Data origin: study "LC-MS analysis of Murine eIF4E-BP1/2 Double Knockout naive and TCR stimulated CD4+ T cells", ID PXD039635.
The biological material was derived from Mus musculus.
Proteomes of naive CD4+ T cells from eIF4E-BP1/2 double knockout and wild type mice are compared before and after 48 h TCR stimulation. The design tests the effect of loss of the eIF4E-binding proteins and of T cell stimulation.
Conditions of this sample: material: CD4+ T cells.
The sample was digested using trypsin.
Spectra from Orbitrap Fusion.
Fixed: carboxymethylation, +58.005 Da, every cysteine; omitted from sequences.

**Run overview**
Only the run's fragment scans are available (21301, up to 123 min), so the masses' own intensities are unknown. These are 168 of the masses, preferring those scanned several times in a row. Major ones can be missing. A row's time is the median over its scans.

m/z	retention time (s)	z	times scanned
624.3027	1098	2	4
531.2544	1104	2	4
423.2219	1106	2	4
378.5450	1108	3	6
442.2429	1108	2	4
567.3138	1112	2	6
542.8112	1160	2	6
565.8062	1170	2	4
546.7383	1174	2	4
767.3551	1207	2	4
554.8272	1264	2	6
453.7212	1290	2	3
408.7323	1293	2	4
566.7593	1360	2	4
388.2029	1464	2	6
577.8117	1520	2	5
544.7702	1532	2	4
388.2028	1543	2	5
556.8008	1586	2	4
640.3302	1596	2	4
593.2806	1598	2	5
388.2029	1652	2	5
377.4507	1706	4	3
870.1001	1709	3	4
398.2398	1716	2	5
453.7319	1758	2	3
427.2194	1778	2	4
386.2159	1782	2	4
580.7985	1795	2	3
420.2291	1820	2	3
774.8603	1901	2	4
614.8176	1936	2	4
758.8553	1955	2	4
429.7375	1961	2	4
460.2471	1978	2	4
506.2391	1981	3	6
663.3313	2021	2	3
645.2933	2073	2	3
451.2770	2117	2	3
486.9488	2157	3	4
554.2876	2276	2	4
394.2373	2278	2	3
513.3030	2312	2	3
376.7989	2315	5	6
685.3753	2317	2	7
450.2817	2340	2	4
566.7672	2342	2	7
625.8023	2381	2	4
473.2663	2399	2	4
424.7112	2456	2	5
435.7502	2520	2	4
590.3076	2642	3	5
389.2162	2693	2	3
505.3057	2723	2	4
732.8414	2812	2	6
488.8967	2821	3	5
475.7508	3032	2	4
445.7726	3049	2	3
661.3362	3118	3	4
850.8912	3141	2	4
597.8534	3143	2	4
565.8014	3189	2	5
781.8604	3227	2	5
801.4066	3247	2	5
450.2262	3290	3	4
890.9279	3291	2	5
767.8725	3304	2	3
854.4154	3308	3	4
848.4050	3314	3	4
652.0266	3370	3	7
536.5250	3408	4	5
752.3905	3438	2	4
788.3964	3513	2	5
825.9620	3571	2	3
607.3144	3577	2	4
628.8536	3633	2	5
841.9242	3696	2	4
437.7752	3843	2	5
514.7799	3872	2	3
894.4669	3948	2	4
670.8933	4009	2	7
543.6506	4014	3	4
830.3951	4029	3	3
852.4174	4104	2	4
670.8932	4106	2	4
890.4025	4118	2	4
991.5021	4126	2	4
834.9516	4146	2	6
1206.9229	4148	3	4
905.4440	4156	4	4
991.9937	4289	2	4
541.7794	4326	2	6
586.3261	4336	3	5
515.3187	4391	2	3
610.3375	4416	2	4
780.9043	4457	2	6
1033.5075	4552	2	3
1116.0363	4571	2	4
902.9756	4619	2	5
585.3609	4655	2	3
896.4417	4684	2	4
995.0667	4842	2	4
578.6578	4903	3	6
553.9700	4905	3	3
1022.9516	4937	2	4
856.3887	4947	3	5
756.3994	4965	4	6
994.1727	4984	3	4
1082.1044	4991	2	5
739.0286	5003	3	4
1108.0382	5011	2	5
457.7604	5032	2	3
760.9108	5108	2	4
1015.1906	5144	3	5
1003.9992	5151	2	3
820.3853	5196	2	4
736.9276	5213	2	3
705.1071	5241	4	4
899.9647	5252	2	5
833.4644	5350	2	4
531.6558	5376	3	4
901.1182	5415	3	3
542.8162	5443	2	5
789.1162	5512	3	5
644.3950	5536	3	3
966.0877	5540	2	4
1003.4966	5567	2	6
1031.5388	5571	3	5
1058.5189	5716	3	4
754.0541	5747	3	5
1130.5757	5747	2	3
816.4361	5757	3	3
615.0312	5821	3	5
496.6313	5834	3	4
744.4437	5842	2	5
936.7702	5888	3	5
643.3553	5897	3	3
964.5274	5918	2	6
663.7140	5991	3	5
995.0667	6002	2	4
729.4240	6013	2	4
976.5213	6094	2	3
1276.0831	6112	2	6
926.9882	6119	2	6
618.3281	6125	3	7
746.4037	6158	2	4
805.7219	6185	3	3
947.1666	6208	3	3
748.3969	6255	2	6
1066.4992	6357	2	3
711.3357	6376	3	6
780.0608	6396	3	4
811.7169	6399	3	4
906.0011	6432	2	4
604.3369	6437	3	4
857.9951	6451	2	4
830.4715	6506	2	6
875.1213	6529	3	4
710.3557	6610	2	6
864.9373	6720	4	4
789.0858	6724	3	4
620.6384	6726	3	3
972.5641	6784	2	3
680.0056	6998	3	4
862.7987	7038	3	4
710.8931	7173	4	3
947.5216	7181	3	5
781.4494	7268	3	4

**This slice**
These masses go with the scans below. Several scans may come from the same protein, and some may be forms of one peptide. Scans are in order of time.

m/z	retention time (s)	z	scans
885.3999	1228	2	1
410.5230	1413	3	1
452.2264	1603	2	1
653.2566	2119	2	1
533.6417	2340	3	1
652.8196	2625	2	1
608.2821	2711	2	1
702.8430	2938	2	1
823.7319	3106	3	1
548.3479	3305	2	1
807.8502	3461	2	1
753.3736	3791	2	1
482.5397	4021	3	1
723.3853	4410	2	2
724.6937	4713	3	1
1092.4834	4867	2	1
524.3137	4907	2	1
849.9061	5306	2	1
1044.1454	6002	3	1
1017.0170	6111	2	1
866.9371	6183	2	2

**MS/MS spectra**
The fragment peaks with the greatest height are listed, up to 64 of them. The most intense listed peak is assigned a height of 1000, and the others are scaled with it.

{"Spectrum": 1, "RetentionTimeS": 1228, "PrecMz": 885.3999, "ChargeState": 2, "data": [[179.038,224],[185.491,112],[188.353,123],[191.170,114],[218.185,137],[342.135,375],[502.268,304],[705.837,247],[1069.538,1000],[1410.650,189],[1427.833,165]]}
Matched peaks:
342.135: b4-H2O
502.268: y5
705.837: y14^2
1069.538: y11
1410.650: y14
Best match: SQGSPEDPPSQASPGSNK
Conf.: tentative
Protein: GEM-interacting protein (Gmip, Q6PGG2), if the peptide is right

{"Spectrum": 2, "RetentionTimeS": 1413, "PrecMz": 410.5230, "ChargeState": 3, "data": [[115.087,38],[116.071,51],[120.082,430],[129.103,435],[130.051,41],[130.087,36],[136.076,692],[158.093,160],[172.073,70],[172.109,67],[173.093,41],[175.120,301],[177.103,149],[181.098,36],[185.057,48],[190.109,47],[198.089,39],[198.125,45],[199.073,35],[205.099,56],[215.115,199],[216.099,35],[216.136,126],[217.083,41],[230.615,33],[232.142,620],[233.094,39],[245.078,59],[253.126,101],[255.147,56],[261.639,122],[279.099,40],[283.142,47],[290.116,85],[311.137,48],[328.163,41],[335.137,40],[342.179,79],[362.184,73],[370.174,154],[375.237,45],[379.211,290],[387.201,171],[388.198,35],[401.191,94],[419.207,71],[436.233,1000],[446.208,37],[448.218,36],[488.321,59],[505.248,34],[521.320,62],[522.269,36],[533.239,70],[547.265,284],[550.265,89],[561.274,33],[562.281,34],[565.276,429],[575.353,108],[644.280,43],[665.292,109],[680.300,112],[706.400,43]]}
Matched peaks:
120.082: immonium F
136.076: immonium Y
158.093: y1-NH3
172.073: GN internal
175.120: y1
177.103: GF-CO internal
190.109: y3^2
198.125: b2-H2O
205.099: GF internal
215.115: y2-NH3
216.136: b2
217.083: DE-CO internal
232.142: y2
245.078: DE internal
255.147: b3-H2O
279.099: YD internal
283.142: y5^2
335.137: GNY internal
362.184: y3-NH3
370.174: b4-NH3
379.211: y3
387.201: b4
419.207: y4-NH3
436.233: y4
522.269: a5
533.239: b5-NH3
547.265: y5-H2O
550.265: b5
565.276: y5
665.292: b6
680.300: y6
Best match: SKGNYDEGFGR
Conf.: firm
Protein: LIM domain-containing protein 2 (Limd2, Q8BGB5)

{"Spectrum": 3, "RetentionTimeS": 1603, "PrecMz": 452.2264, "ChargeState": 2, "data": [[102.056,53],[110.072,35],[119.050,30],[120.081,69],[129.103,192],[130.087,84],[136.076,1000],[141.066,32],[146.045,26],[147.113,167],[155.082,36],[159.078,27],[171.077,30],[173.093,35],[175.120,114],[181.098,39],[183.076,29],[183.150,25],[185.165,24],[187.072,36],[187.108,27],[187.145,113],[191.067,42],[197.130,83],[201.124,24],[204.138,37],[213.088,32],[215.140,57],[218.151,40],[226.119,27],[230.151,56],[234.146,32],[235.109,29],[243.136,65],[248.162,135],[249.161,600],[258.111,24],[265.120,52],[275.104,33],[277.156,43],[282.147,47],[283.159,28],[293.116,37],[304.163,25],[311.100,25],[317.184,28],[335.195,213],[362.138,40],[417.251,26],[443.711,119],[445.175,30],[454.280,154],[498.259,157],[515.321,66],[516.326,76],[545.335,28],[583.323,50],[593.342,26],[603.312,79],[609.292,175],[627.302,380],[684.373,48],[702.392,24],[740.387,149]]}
Matched peaks:
102.056: immonium E
129.103: y1-H2O
130.087: y1-NH3
136.076: immonium Y
147.113: y1
215.140: IE-CO internal
230.151: y2-H2O
243.136: IE internal
248.162: y2
249.161: a2
265.120: EY-CO internal
275.104: EY-H2O internal
277.156: b2
293.116: EY internal
317.184: y3-H2O
335.195: y3
498.259: y4
609.292: y5-H2O
627.302: y5
740.387: y6
Best match: YIEYSTK
Conf.: firm
Protein: Diacylglycerol kinase alpha (Dgka, O88673)

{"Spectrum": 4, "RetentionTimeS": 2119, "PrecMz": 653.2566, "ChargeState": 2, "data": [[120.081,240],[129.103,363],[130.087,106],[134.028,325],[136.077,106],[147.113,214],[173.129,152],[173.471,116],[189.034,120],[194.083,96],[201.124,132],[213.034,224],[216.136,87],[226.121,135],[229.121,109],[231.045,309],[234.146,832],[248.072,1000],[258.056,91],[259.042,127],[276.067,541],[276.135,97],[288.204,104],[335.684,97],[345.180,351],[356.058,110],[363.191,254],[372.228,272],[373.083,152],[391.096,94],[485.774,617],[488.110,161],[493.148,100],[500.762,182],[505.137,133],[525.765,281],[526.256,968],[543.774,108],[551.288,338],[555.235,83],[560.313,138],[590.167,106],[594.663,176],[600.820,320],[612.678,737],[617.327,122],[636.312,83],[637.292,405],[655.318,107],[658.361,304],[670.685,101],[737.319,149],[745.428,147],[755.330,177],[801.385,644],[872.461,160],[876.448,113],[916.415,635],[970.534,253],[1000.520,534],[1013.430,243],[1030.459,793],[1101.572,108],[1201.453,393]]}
Matched peaks:
120.081: immonium F
129.103: y1-H2O
130.087: y1-NH3
136.077: immonium Y
147.113: y1
216.136: y2-H2O
234.146: y2
248.072: a2
258.056: b2-H2O
259.042: b2-NH3
276.067: b2
276.135: FQ internal
345.180: y3-H2O
363.191: y3
373.083: b3-NH3
391.096: CND internal
488.110: b4-NH3
505.137: b4
526.256: y4
636.312: y5-H2O
637.292: y5-NH3
801.385: y6
916.415: y7
1013.430: y8-NH3
1030.459: y8
Best match: NCNDFQYESK
Conf.: firm
Protein: 14-3-3 protein eta (Ywhah, P68510)

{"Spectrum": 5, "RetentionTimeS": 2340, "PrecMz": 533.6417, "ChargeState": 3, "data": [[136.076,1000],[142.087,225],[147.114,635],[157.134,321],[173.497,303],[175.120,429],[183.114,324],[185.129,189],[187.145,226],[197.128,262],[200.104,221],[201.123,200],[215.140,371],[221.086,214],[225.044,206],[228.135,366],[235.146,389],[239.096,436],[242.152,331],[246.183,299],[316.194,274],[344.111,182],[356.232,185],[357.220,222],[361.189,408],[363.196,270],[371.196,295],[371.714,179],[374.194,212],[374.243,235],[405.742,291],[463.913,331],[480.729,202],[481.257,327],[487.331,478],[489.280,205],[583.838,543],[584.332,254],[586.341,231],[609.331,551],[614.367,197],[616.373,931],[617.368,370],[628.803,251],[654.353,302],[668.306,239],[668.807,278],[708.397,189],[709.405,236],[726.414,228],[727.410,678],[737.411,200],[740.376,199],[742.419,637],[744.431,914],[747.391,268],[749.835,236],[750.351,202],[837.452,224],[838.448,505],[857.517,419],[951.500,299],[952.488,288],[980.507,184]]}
Matched peaks:
147.114: y1
183.114: b2-H2O
201.123: b2
242.152: IAG internal
363.196: b7-NH3^2
371.196: LQE internal
371.714: b7^2
487.331: y5
586.341: y11^2
616.373: y6
726.414: y7-H2O
727.410: y7-NH3
742.419: b7
744.431: y7
857.517: y8
Best match: LSQVDAKLQEVIAGK
Conf.: firm
Protein: Breast cancer metastasis-suppressor 1-like protein (Brms1l, Q3U1T3)

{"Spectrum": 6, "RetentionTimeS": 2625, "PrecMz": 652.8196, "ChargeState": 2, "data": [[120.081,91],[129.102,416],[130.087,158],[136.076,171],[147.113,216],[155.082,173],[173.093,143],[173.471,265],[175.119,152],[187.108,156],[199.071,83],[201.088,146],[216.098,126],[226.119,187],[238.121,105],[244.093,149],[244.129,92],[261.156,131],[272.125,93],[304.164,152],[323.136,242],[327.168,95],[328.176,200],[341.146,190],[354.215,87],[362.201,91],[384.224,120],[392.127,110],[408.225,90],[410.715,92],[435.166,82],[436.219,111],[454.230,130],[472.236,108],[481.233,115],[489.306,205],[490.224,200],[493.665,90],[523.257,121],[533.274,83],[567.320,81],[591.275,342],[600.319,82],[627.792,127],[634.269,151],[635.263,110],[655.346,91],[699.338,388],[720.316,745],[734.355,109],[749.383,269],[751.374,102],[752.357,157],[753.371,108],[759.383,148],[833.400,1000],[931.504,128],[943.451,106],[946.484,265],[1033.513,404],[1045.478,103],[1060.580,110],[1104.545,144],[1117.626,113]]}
Matched peaks:
173.093: a2
175.119: y1
201.088: b2
244.129: a3
272.125: b3
304.164: y2
341.146: b4-H2O
454.230: b5-H2O
472.236: b5
490.224: y4
567.320: b6-H2O
591.275: y5
720.316: y6
833.400: y7
946.484: y8
1033.513: y9
1104.545: y10
Best match: EAASLLETGEER
Conf.: firm
Protein: Menin (Men1, O88559)

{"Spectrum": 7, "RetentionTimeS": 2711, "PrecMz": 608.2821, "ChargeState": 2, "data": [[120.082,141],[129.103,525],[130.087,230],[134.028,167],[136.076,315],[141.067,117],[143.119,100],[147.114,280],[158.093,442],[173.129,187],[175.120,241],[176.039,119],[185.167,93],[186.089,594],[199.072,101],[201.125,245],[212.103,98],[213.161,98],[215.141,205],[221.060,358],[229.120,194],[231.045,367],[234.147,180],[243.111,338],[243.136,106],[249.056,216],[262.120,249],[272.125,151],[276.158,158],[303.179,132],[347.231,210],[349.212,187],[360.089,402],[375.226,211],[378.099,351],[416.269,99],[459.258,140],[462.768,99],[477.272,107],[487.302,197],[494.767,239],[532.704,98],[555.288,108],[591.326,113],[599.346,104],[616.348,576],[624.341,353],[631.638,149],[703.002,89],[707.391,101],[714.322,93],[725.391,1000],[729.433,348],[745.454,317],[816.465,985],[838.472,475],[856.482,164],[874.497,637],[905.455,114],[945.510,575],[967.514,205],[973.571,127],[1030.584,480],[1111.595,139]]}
Matched peaks:
120.082: immonium F
129.103: y1-H2O
130.087: y1-NH3
134.028: a1
147.114: y1
221.060: a2
231.045: b2-H2O
249.056: b2
349.212: y3
360.089: b3-H2O
378.099: b3
459.258: y4-H2O
477.272: y4
624.341: y5
725.391: y6
838.472: y7
967.514: y8
Best match: CSEITFQTTK
Conf.: firm
Protein: Diacylglycerol kinase alpha (Dgka, O88673)
Further peaks fit a co-eluting peptide: NAGVEGSLIVEK (2+, m/z 608.33): b2 186.089, b3 243.111, y2 276.158, y3 375.226, y7 745.454, y8 874.497, y9 973.571, y10 1030.584

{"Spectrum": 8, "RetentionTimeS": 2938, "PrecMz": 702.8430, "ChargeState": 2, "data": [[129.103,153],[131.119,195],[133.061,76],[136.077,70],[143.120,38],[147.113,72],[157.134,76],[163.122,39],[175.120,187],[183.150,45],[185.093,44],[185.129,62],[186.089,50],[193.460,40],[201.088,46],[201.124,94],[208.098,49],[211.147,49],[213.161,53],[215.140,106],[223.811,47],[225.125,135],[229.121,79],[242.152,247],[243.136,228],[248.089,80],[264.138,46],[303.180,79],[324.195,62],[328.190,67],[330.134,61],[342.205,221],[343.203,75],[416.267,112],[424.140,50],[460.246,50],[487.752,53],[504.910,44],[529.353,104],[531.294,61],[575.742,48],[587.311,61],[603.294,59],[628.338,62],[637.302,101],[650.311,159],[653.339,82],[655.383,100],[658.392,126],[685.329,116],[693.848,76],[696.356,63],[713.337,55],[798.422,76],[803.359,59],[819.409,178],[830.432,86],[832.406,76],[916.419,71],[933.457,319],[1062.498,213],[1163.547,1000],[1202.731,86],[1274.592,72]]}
Matched peaks:
175.120: y1
215.140: EL-CO internal
225.125: b2-NH3
242.152: b2
243.136: EL internal
303.180: y2
343.203: b3
416.267: y3
529.353: y4
637.302: y10-H2O^2
658.392: y5
693.848: parent-H2O^2
819.409: y6
916.419: y7-NH3
933.457: y7
1062.498: y8
1163.547: y9
1274.592: y10-NH3
Best match: LQTENCELLQR
Conf.: firm
Protein: General vesicular transport factor p115 (Uso1, Q9Z1Z0)

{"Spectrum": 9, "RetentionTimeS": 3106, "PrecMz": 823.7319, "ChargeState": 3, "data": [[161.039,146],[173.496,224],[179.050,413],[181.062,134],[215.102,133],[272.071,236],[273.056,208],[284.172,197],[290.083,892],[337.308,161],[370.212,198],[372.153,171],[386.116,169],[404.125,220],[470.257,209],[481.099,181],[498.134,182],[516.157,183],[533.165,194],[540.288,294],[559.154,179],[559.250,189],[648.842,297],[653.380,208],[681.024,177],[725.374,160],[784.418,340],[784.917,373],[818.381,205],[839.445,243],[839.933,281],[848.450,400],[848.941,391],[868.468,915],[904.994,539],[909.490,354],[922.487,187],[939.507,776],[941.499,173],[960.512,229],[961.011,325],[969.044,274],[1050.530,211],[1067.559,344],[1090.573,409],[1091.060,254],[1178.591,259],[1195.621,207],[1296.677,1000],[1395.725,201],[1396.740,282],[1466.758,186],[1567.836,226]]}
Matched peaks:
272.071: b2-H2O
273.056: b2-NH3
284.172: y2
290.083: b2
370.212: QLQ internal
372.153: QNE internal
386.116: b3-H2O
404.125: b3
470.257: y8^2
533.165: b4
540.288: y4
648.842: y11^2
653.380: y5
725.374: y13-NH3^2
784.418: y14^2
784.917: y14^2 iso1
839.445: y15-H2O^2
839.933: y15-NH3^2
848.450: y15^2
868.468: y7
904.994: y16^2
922.487: y8-NH3
939.507: y8
960.512: y17-NH3^2
961.011: y17-NH3^2 iso1
1050.530: y9-NH3
1067.559: y9
1090.573: y19^2
1178.591: y10-NH3
1195.621: y10
1296.677: y11
1395.725: y12
1396.740: y12 iso1
1466.758: y13
1567.836: y14
Best match: CQNEQLQTAVTQQASQIQQHK
Conf.: firm
Protein: General vesicular transport factor p115 (Uso1, Q9Z1Z0)

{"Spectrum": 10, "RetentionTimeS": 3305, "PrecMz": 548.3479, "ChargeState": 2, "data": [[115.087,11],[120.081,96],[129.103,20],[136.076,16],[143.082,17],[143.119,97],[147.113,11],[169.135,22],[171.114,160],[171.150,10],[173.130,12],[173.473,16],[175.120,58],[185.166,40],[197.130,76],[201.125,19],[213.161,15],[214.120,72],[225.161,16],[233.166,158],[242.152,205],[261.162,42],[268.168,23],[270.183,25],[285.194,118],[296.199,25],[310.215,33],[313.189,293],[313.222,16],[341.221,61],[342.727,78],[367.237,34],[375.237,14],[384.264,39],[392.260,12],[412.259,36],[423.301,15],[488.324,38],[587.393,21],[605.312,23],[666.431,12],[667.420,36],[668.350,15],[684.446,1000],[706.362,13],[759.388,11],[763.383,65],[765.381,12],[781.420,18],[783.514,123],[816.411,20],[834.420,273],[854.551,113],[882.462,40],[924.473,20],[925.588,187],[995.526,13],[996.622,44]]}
Matched peaks:
115.087: AA-CO internal
143.082: AA internal
143.119: a2
169.135: VP-CO internal
171.114: b2
173.130: IS-CO internal
175.120: y1
185.166: VI-CO internal
197.130: VP internal
201.125: IS internal
213.161: VI internal
214.120: AAA internal
242.152: b3
268.168: AVP internal
285.194: y5-H2O^2
296.199: VPV internal
310.215: PVI internal
313.189: b4
342.727: y6^2
367.237: AVPV internal
375.237: y3
384.264: a5
392.260: y7^2
412.259: b5
423.301: PVII internal
488.324: y4
587.393: y5
666.431: y6-H2O
667.420: y6-NH3
684.446: y6
783.514: y7
854.551: y8
925.588: y9
996.622: y10
Best match: VAAAVPVIISR
Conf.: firm
Protein: Dr1-associated corepressor (Drap1, Q9D6N5)

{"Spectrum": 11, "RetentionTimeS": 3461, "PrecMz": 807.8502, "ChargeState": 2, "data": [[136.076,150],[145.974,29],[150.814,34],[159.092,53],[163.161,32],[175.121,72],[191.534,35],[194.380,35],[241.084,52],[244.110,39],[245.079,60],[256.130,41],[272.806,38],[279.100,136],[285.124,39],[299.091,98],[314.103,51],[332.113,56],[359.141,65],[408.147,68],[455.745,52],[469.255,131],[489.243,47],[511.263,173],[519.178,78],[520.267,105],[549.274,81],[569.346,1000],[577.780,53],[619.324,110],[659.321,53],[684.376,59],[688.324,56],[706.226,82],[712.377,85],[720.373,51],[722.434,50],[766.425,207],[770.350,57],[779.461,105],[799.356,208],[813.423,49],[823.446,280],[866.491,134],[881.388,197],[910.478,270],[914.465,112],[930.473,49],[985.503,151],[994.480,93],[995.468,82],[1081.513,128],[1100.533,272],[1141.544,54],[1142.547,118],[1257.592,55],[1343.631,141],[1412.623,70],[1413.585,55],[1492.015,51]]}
Matched peaks:
175.121: y1
619.324: y5
720.373: y6
799.356: parent-NH3^2
881.388: y7
994.480: y8
1081.513: y9
1412.623: y12
Best match: TTDDTSLCTPEAFR
Conf.: good
Protein: Diacylglycerol kinase alpha (Dgka, O88673)

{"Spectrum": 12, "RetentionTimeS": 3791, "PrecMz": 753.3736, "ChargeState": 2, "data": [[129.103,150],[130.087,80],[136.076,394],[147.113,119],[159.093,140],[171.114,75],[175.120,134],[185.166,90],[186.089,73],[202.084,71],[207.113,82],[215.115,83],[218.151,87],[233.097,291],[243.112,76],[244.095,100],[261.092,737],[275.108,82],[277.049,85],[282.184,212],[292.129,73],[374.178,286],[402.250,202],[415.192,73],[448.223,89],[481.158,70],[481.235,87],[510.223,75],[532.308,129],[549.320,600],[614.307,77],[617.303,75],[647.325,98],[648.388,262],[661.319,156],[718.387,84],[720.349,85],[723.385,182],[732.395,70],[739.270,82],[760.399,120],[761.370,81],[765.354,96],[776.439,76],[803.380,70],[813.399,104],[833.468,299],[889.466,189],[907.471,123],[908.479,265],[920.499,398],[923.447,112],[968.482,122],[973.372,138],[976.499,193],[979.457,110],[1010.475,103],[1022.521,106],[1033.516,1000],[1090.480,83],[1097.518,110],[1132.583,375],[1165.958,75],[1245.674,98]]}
Matched peaks:
129.103: y1-H2O
130.087: y1-NH3
147.113: y1
159.093: immonium W
202.084: GSG internal
218.151: y2
233.097: a2
261.092: b2
374.178: b3
532.308: y6
617.303: b6
718.387: y7
889.466: y9
976.499: y10
1033.516: y11
1132.583: y12
1245.674: y13
Best match: VCIVGSGNWGSAVAK
Conf.: firm
Protein: Glycerol-3-phosphate dehydrogenase 1-like protein (Gpd1l, Q3ULJ0)

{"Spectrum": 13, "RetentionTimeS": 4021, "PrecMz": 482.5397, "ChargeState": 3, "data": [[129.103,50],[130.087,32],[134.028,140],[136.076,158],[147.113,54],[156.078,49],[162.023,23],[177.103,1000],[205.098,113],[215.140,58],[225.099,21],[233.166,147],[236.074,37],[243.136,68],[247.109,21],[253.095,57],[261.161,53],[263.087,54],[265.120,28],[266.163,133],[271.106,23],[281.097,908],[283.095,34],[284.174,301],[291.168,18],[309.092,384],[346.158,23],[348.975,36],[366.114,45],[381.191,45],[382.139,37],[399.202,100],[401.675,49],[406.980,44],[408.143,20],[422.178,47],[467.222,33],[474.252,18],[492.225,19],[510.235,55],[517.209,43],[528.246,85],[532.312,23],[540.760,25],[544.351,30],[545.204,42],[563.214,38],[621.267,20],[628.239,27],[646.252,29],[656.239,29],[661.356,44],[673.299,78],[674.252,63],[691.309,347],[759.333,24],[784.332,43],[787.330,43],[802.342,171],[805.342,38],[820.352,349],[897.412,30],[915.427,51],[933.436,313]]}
Matched peaks:
129.103: y1-H2O
130.087: y1-NH3
136.076: immonium Y
147.113: y1
177.103: a2
205.098: b2
215.140: LE-CO internal
225.099: DH-CO internal
233.166: FL-CO internal
243.136: LE internal
253.095: DH internal
261.161: FL internal
266.163: y2-H2O
281.097: FC-CO internal
284.174: y2
309.092: FC internal
346.158: y5^2
366.114: b3
381.191: y3-H2O
382.139: EDH internal
399.202: y3
401.675: y6-H2O^2
408.143: YED internal
422.178: CFL internal
467.222: y7^2
510.235: y4-H2O
528.246: y4
540.760: y8^2
545.204: YEDH internal
621.267: y9^2
673.299: y5-H2O
691.309: y5
802.342: y6-H2O
820.352: y6
915.427: y7-H2O
933.436: y7
Best match: GFCFLEYEDHK
Conf.: firm
Protein: Heterogeneous nuclear ribonucleoprotein Q (Syncrip, Q7TMK9)

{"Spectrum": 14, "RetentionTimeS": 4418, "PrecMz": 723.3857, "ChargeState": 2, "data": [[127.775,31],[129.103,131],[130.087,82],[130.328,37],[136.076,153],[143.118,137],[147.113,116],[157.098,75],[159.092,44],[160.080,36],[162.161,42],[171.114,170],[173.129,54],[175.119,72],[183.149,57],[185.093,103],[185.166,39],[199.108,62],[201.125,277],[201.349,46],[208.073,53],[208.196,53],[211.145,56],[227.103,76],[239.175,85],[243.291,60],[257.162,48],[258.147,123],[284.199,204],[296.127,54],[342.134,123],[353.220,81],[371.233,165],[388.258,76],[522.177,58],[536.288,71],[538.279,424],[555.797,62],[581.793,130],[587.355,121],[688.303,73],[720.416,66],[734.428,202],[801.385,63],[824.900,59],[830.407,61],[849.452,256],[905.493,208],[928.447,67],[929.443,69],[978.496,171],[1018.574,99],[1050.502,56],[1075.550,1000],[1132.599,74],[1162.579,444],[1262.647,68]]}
Matched peaks:
129.103: y1-H2O
130.087: y1-NH3
143.118: a2
147.113: y1
157.098: SP-CO internal
171.114: b2
173.129: IS-CO internal
185.093: SP internal
199.108: PE-CO internal
201.125: IS internal
227.103: PE internal
257.162: y2-H2O
258.147: y2-NH3
284.199: b3
342.134: PED internal
353.220: b4-H2O
371.233: b4
388.258: y3
538.279: y9^2
581.793: y10^2
587.355: y5
688.303: PEDFAQ internal
734.428: y6
849.452: y7
978.496: y8
1075.550: y9
1162.579: y10
Best match: GLISPEDFAQLQK
Conf.: firm
Protein: Diacylglycerol kinase alpha (Dgka, O88673)

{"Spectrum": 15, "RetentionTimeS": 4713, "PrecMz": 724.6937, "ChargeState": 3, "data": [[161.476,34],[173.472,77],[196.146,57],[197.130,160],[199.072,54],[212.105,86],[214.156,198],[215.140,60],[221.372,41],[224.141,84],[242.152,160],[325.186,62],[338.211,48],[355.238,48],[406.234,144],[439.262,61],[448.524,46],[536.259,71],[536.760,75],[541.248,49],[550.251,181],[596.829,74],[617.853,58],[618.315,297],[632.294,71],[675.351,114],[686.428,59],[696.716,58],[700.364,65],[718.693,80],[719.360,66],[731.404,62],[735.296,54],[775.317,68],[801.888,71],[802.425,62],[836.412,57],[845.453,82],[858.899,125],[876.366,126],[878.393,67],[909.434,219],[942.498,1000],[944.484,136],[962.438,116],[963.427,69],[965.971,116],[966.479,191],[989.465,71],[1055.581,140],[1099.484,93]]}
Matched peaks:
197.130: LT-H2O internal
212.105: PN internal
214.156: a2
215.140: LT internal
224.141: b2-H2O
242.152: b2
338.211: b3-NH3
355.238: b3
406.234: y4
439.262: b4-NH3
550.251: b9-H2O^2
596.829: y11^2
618.315: y6
700.364: b6-H2O
718.693: parent-H2O^3
731.404: y7
845.453: y8
858.899: y15^2
909.434: y16^2
942.498: y9
962.438: b8-H2O
963.427: b8-NH3
965.971: y17^2
966.479: y17^2 iso1
1055.581: y10
1099.484: b9-H2O
Best match: QLLTDFCTHLPNLPDSTAK
Conf.: firm
Protein: COP9 signalosome complex subunit 4 (Cops4, O88544)

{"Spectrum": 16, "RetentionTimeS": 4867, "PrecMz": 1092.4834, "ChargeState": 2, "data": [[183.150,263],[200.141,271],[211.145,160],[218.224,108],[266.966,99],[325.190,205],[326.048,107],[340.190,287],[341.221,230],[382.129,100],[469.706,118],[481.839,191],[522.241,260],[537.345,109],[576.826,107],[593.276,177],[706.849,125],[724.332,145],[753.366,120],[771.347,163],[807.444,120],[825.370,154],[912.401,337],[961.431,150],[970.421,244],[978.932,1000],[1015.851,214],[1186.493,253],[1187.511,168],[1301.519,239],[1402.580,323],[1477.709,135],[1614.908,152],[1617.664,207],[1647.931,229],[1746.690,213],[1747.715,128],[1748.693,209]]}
Matched peaks:
183.150: LP-CO internal
200.141: a2
211.145: LP internal
325.190: b3
340.190: PIE internal
522.241: y4
593.276: y5
724.332: y6
825.370: y7
912.401: y8
970.421: y17-NH3^2
978.932: y17^2
1186.493: y10
1301.519: y11
1402.580: y12
1617.664: y14
1746.690: y15
Best match: NLPIENTTDCLSTMASVCR
Conf.: firm
Protein: CYFIP-related Rac1 interactor B (Cyrib, Q921M7)

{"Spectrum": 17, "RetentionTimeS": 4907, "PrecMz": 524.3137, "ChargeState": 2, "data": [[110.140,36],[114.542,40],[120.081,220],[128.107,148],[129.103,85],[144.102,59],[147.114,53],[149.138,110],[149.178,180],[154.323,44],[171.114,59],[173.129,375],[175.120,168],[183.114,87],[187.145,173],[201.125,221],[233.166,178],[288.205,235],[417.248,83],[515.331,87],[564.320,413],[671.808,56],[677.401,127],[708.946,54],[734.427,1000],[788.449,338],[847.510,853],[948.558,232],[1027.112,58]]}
Matched peaks:
120.081: immonium F
171.114: LG internal
173.129: a2
175.120: y1
183.114: b2-H2O
201.125: b2
288.205: y2
417.248: y3
564.320: y4
677.401: y5
734.427: y6
847.510: y7
948.558: y8
Best match: VTLGLFELR
Conf.: firm
Protein: GEM-interacting protein (Gmip, Q6PGG2)

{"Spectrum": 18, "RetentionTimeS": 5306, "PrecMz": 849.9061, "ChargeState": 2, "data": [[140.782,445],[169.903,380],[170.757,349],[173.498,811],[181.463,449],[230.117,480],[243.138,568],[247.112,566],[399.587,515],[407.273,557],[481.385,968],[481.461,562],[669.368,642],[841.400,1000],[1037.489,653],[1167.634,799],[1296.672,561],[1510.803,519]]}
Matched peaks:
407.273: y3
669.368: y5
841.400: parent-NH3^2
1037.489: y8-NH3
1296.672: y10
Best match: QCIELEQQFDFLK
Conf.: good
Protein: Dr1-associated corepressor (Drap1, Q9D6N5)

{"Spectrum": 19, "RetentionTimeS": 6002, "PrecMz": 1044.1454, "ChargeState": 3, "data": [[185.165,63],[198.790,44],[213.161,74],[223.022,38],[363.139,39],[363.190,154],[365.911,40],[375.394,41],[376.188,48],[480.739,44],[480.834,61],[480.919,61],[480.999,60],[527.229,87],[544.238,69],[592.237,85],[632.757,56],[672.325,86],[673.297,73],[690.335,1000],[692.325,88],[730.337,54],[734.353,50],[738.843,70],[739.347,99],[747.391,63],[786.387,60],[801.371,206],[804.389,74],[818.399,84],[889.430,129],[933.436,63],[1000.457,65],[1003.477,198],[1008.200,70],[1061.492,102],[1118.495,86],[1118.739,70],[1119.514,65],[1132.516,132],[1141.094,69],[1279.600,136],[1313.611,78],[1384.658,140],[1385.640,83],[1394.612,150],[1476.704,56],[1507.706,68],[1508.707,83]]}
Matched peaks:
185.165: a2
213.161: b2
363.190: y3
376.188: FLD internal
672.325: y6-H2O
673.297: b6-H2O
690.335: y6
734.353: PNFFLD internal
786.387: b7-H2O
801.371: y7-NH3
804.389: b7
818.399: y7
889.430: y8
933.436: b8
1003.477: y9
1061.492: b9
1118.495: b10
1132.516: y10
1279.600: y11
1394.612: y12
1476.704: b13
1507.706: y13
1508.707: y13 iso1
Best match: VLTCTDLEQGPNFFLDFENAQPTESEK
Conf.: firm
Protein: CYFIP-related Rac1 interactor B (Cyrib, Q921M7)

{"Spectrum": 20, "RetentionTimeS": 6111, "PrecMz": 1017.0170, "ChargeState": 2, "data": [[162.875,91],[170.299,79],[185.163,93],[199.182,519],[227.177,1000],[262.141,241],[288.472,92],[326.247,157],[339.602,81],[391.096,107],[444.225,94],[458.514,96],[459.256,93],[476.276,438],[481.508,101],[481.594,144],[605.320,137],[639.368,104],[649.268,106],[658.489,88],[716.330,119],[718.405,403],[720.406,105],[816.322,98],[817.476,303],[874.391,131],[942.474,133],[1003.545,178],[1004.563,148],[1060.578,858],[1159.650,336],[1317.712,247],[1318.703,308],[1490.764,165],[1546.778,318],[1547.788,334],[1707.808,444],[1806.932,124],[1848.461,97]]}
Matched peaks:
199.182: a2
227.177: b2
262.141: y2
326.247: b3
391.096: CGGD internal
444.225: TVGW internal
459.256: y4-NH3
476.276: y4
605.320: y5
716.330: b7
718.405: y6
817.476: y7
874.391: b9
1003.545: y8
1060.578: y9
1159.650: y10
1317.712: y12
1546.778: y15
1547.788: y15 iso1
1707.808: y16
Best match: ILVCGGDGTVGWVLETIDK
Conf.: firm
Protein: Diacylglycerol kinase alpha (Dgka, O88673)

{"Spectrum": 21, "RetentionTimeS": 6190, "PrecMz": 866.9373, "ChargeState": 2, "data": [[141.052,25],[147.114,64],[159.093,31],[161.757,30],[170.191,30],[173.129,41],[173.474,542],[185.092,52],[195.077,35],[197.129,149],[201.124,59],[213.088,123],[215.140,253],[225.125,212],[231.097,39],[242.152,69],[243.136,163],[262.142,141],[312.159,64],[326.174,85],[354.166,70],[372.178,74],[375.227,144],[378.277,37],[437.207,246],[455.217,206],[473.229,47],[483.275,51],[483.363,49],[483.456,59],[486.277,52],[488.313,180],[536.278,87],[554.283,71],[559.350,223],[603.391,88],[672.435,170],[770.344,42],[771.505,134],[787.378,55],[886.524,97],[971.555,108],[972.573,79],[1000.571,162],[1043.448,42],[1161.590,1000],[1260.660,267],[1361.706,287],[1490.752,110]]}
Matched peaks:
147.114: y1
173.129: TV-CO internal
201.124: TV internal
213.088: ET-H2O internal
215.140: a2
225.125: b2-H2O
231.097: ET internal
243.136: b2
262.142: y2
354.166: b3-H2O
372.178: b3
375.227: y3
455.217: b4-H2O
473.229: b4
488.313: y4
554.283: b5-H2O
559.350: y5
672.435: y6
771.505: y7
886.524: y8
1000.571: y9
1043.448: b9-H2O
1161.590: y10
1260.660: y11
1361.706: y12
1490.752: y13
Best match: ELETVCNDVLALLDK
Conf.: firm
Protein: 14-3-3 protein eta (Ywhah, P68510)

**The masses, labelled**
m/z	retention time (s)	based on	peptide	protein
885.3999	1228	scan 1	SQGSPEDPPSQASPGSNK (uncertain)	Gmip, if the peptide is right
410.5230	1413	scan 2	SKGNYDEGFGR	Limd2
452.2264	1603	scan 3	YIEYSTK	Dgka
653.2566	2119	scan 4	NCNDFQYESK	Ywhah
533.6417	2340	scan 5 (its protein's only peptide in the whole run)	LSQVDAKLQEVIAGK	Brms1l (rests on one peptide)
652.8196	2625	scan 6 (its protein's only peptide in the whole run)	EAASLLETGEER	Men1 (rests on one peptide)
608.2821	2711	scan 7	CSEITFQTTK	Dgka
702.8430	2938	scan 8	LQTENCELLQR	Uso1
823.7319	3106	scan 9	CQNEQLQTAVTQQASQIQQHK	Uso1
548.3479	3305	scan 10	VAAAVPVIISR	Drap1
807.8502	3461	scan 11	TTDDTSLCTPEAFR	Dgka
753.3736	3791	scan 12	VCIVGSGNWGSAVAK	Gpd1l
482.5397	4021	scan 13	GFCFLEYEDHK	Syncrip
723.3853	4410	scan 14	GLISPEDFAQLQK	Dgka
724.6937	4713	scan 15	QLLTDFCTHLPNLPDSTAK	Cops4
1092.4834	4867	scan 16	NLPIENTTDCLSTMASVCR	Cyrib
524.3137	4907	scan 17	VTLGLFELR	Gmip
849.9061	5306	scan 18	QCIELEQQFDFLK	Drap1
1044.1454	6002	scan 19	VLTCTDLEQGPNFFLDFENAQPTESEK	Cyrib
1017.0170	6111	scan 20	ILVCGGDGTVGWVLETIDK	Dgka
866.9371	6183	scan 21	ELETVCNDVLALLDK	Ywhah

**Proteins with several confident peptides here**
- Scans 3, 7, 11, 14 and 20: 5 peptides of Diacylglycerol kinase alpha (Dgka, O88673). These scans cover residues 6-25, 350-363, 424-442 and 677-686 of its 730 residues.
- Scans 4 and 21: 2 peptides of 14-3-3 protein eta (Ywhah, P68510). These scans cover residues 92-106 and 111-120 of its 246 residues.
- Scans 8 and 9: 2 peptides of General vesicular transport factor p115 (Uso1, Q9Z1Z0). These scans cover residues 678-698 and 811-821 of its 959 residues.
- Scans 10 and 18: 2 peptides of Dr1-associated corepressor (Drap1, Q9D6N5). These scans cover residues 30-40 and 72-84 of its 205 residues.
- Scans 16 and 19: 2 peptides of CYFIP-related Rac1 interactor B (Cyrib, Q921M7). These scans cover residues 7-33 and 214-232 of its 324 residues.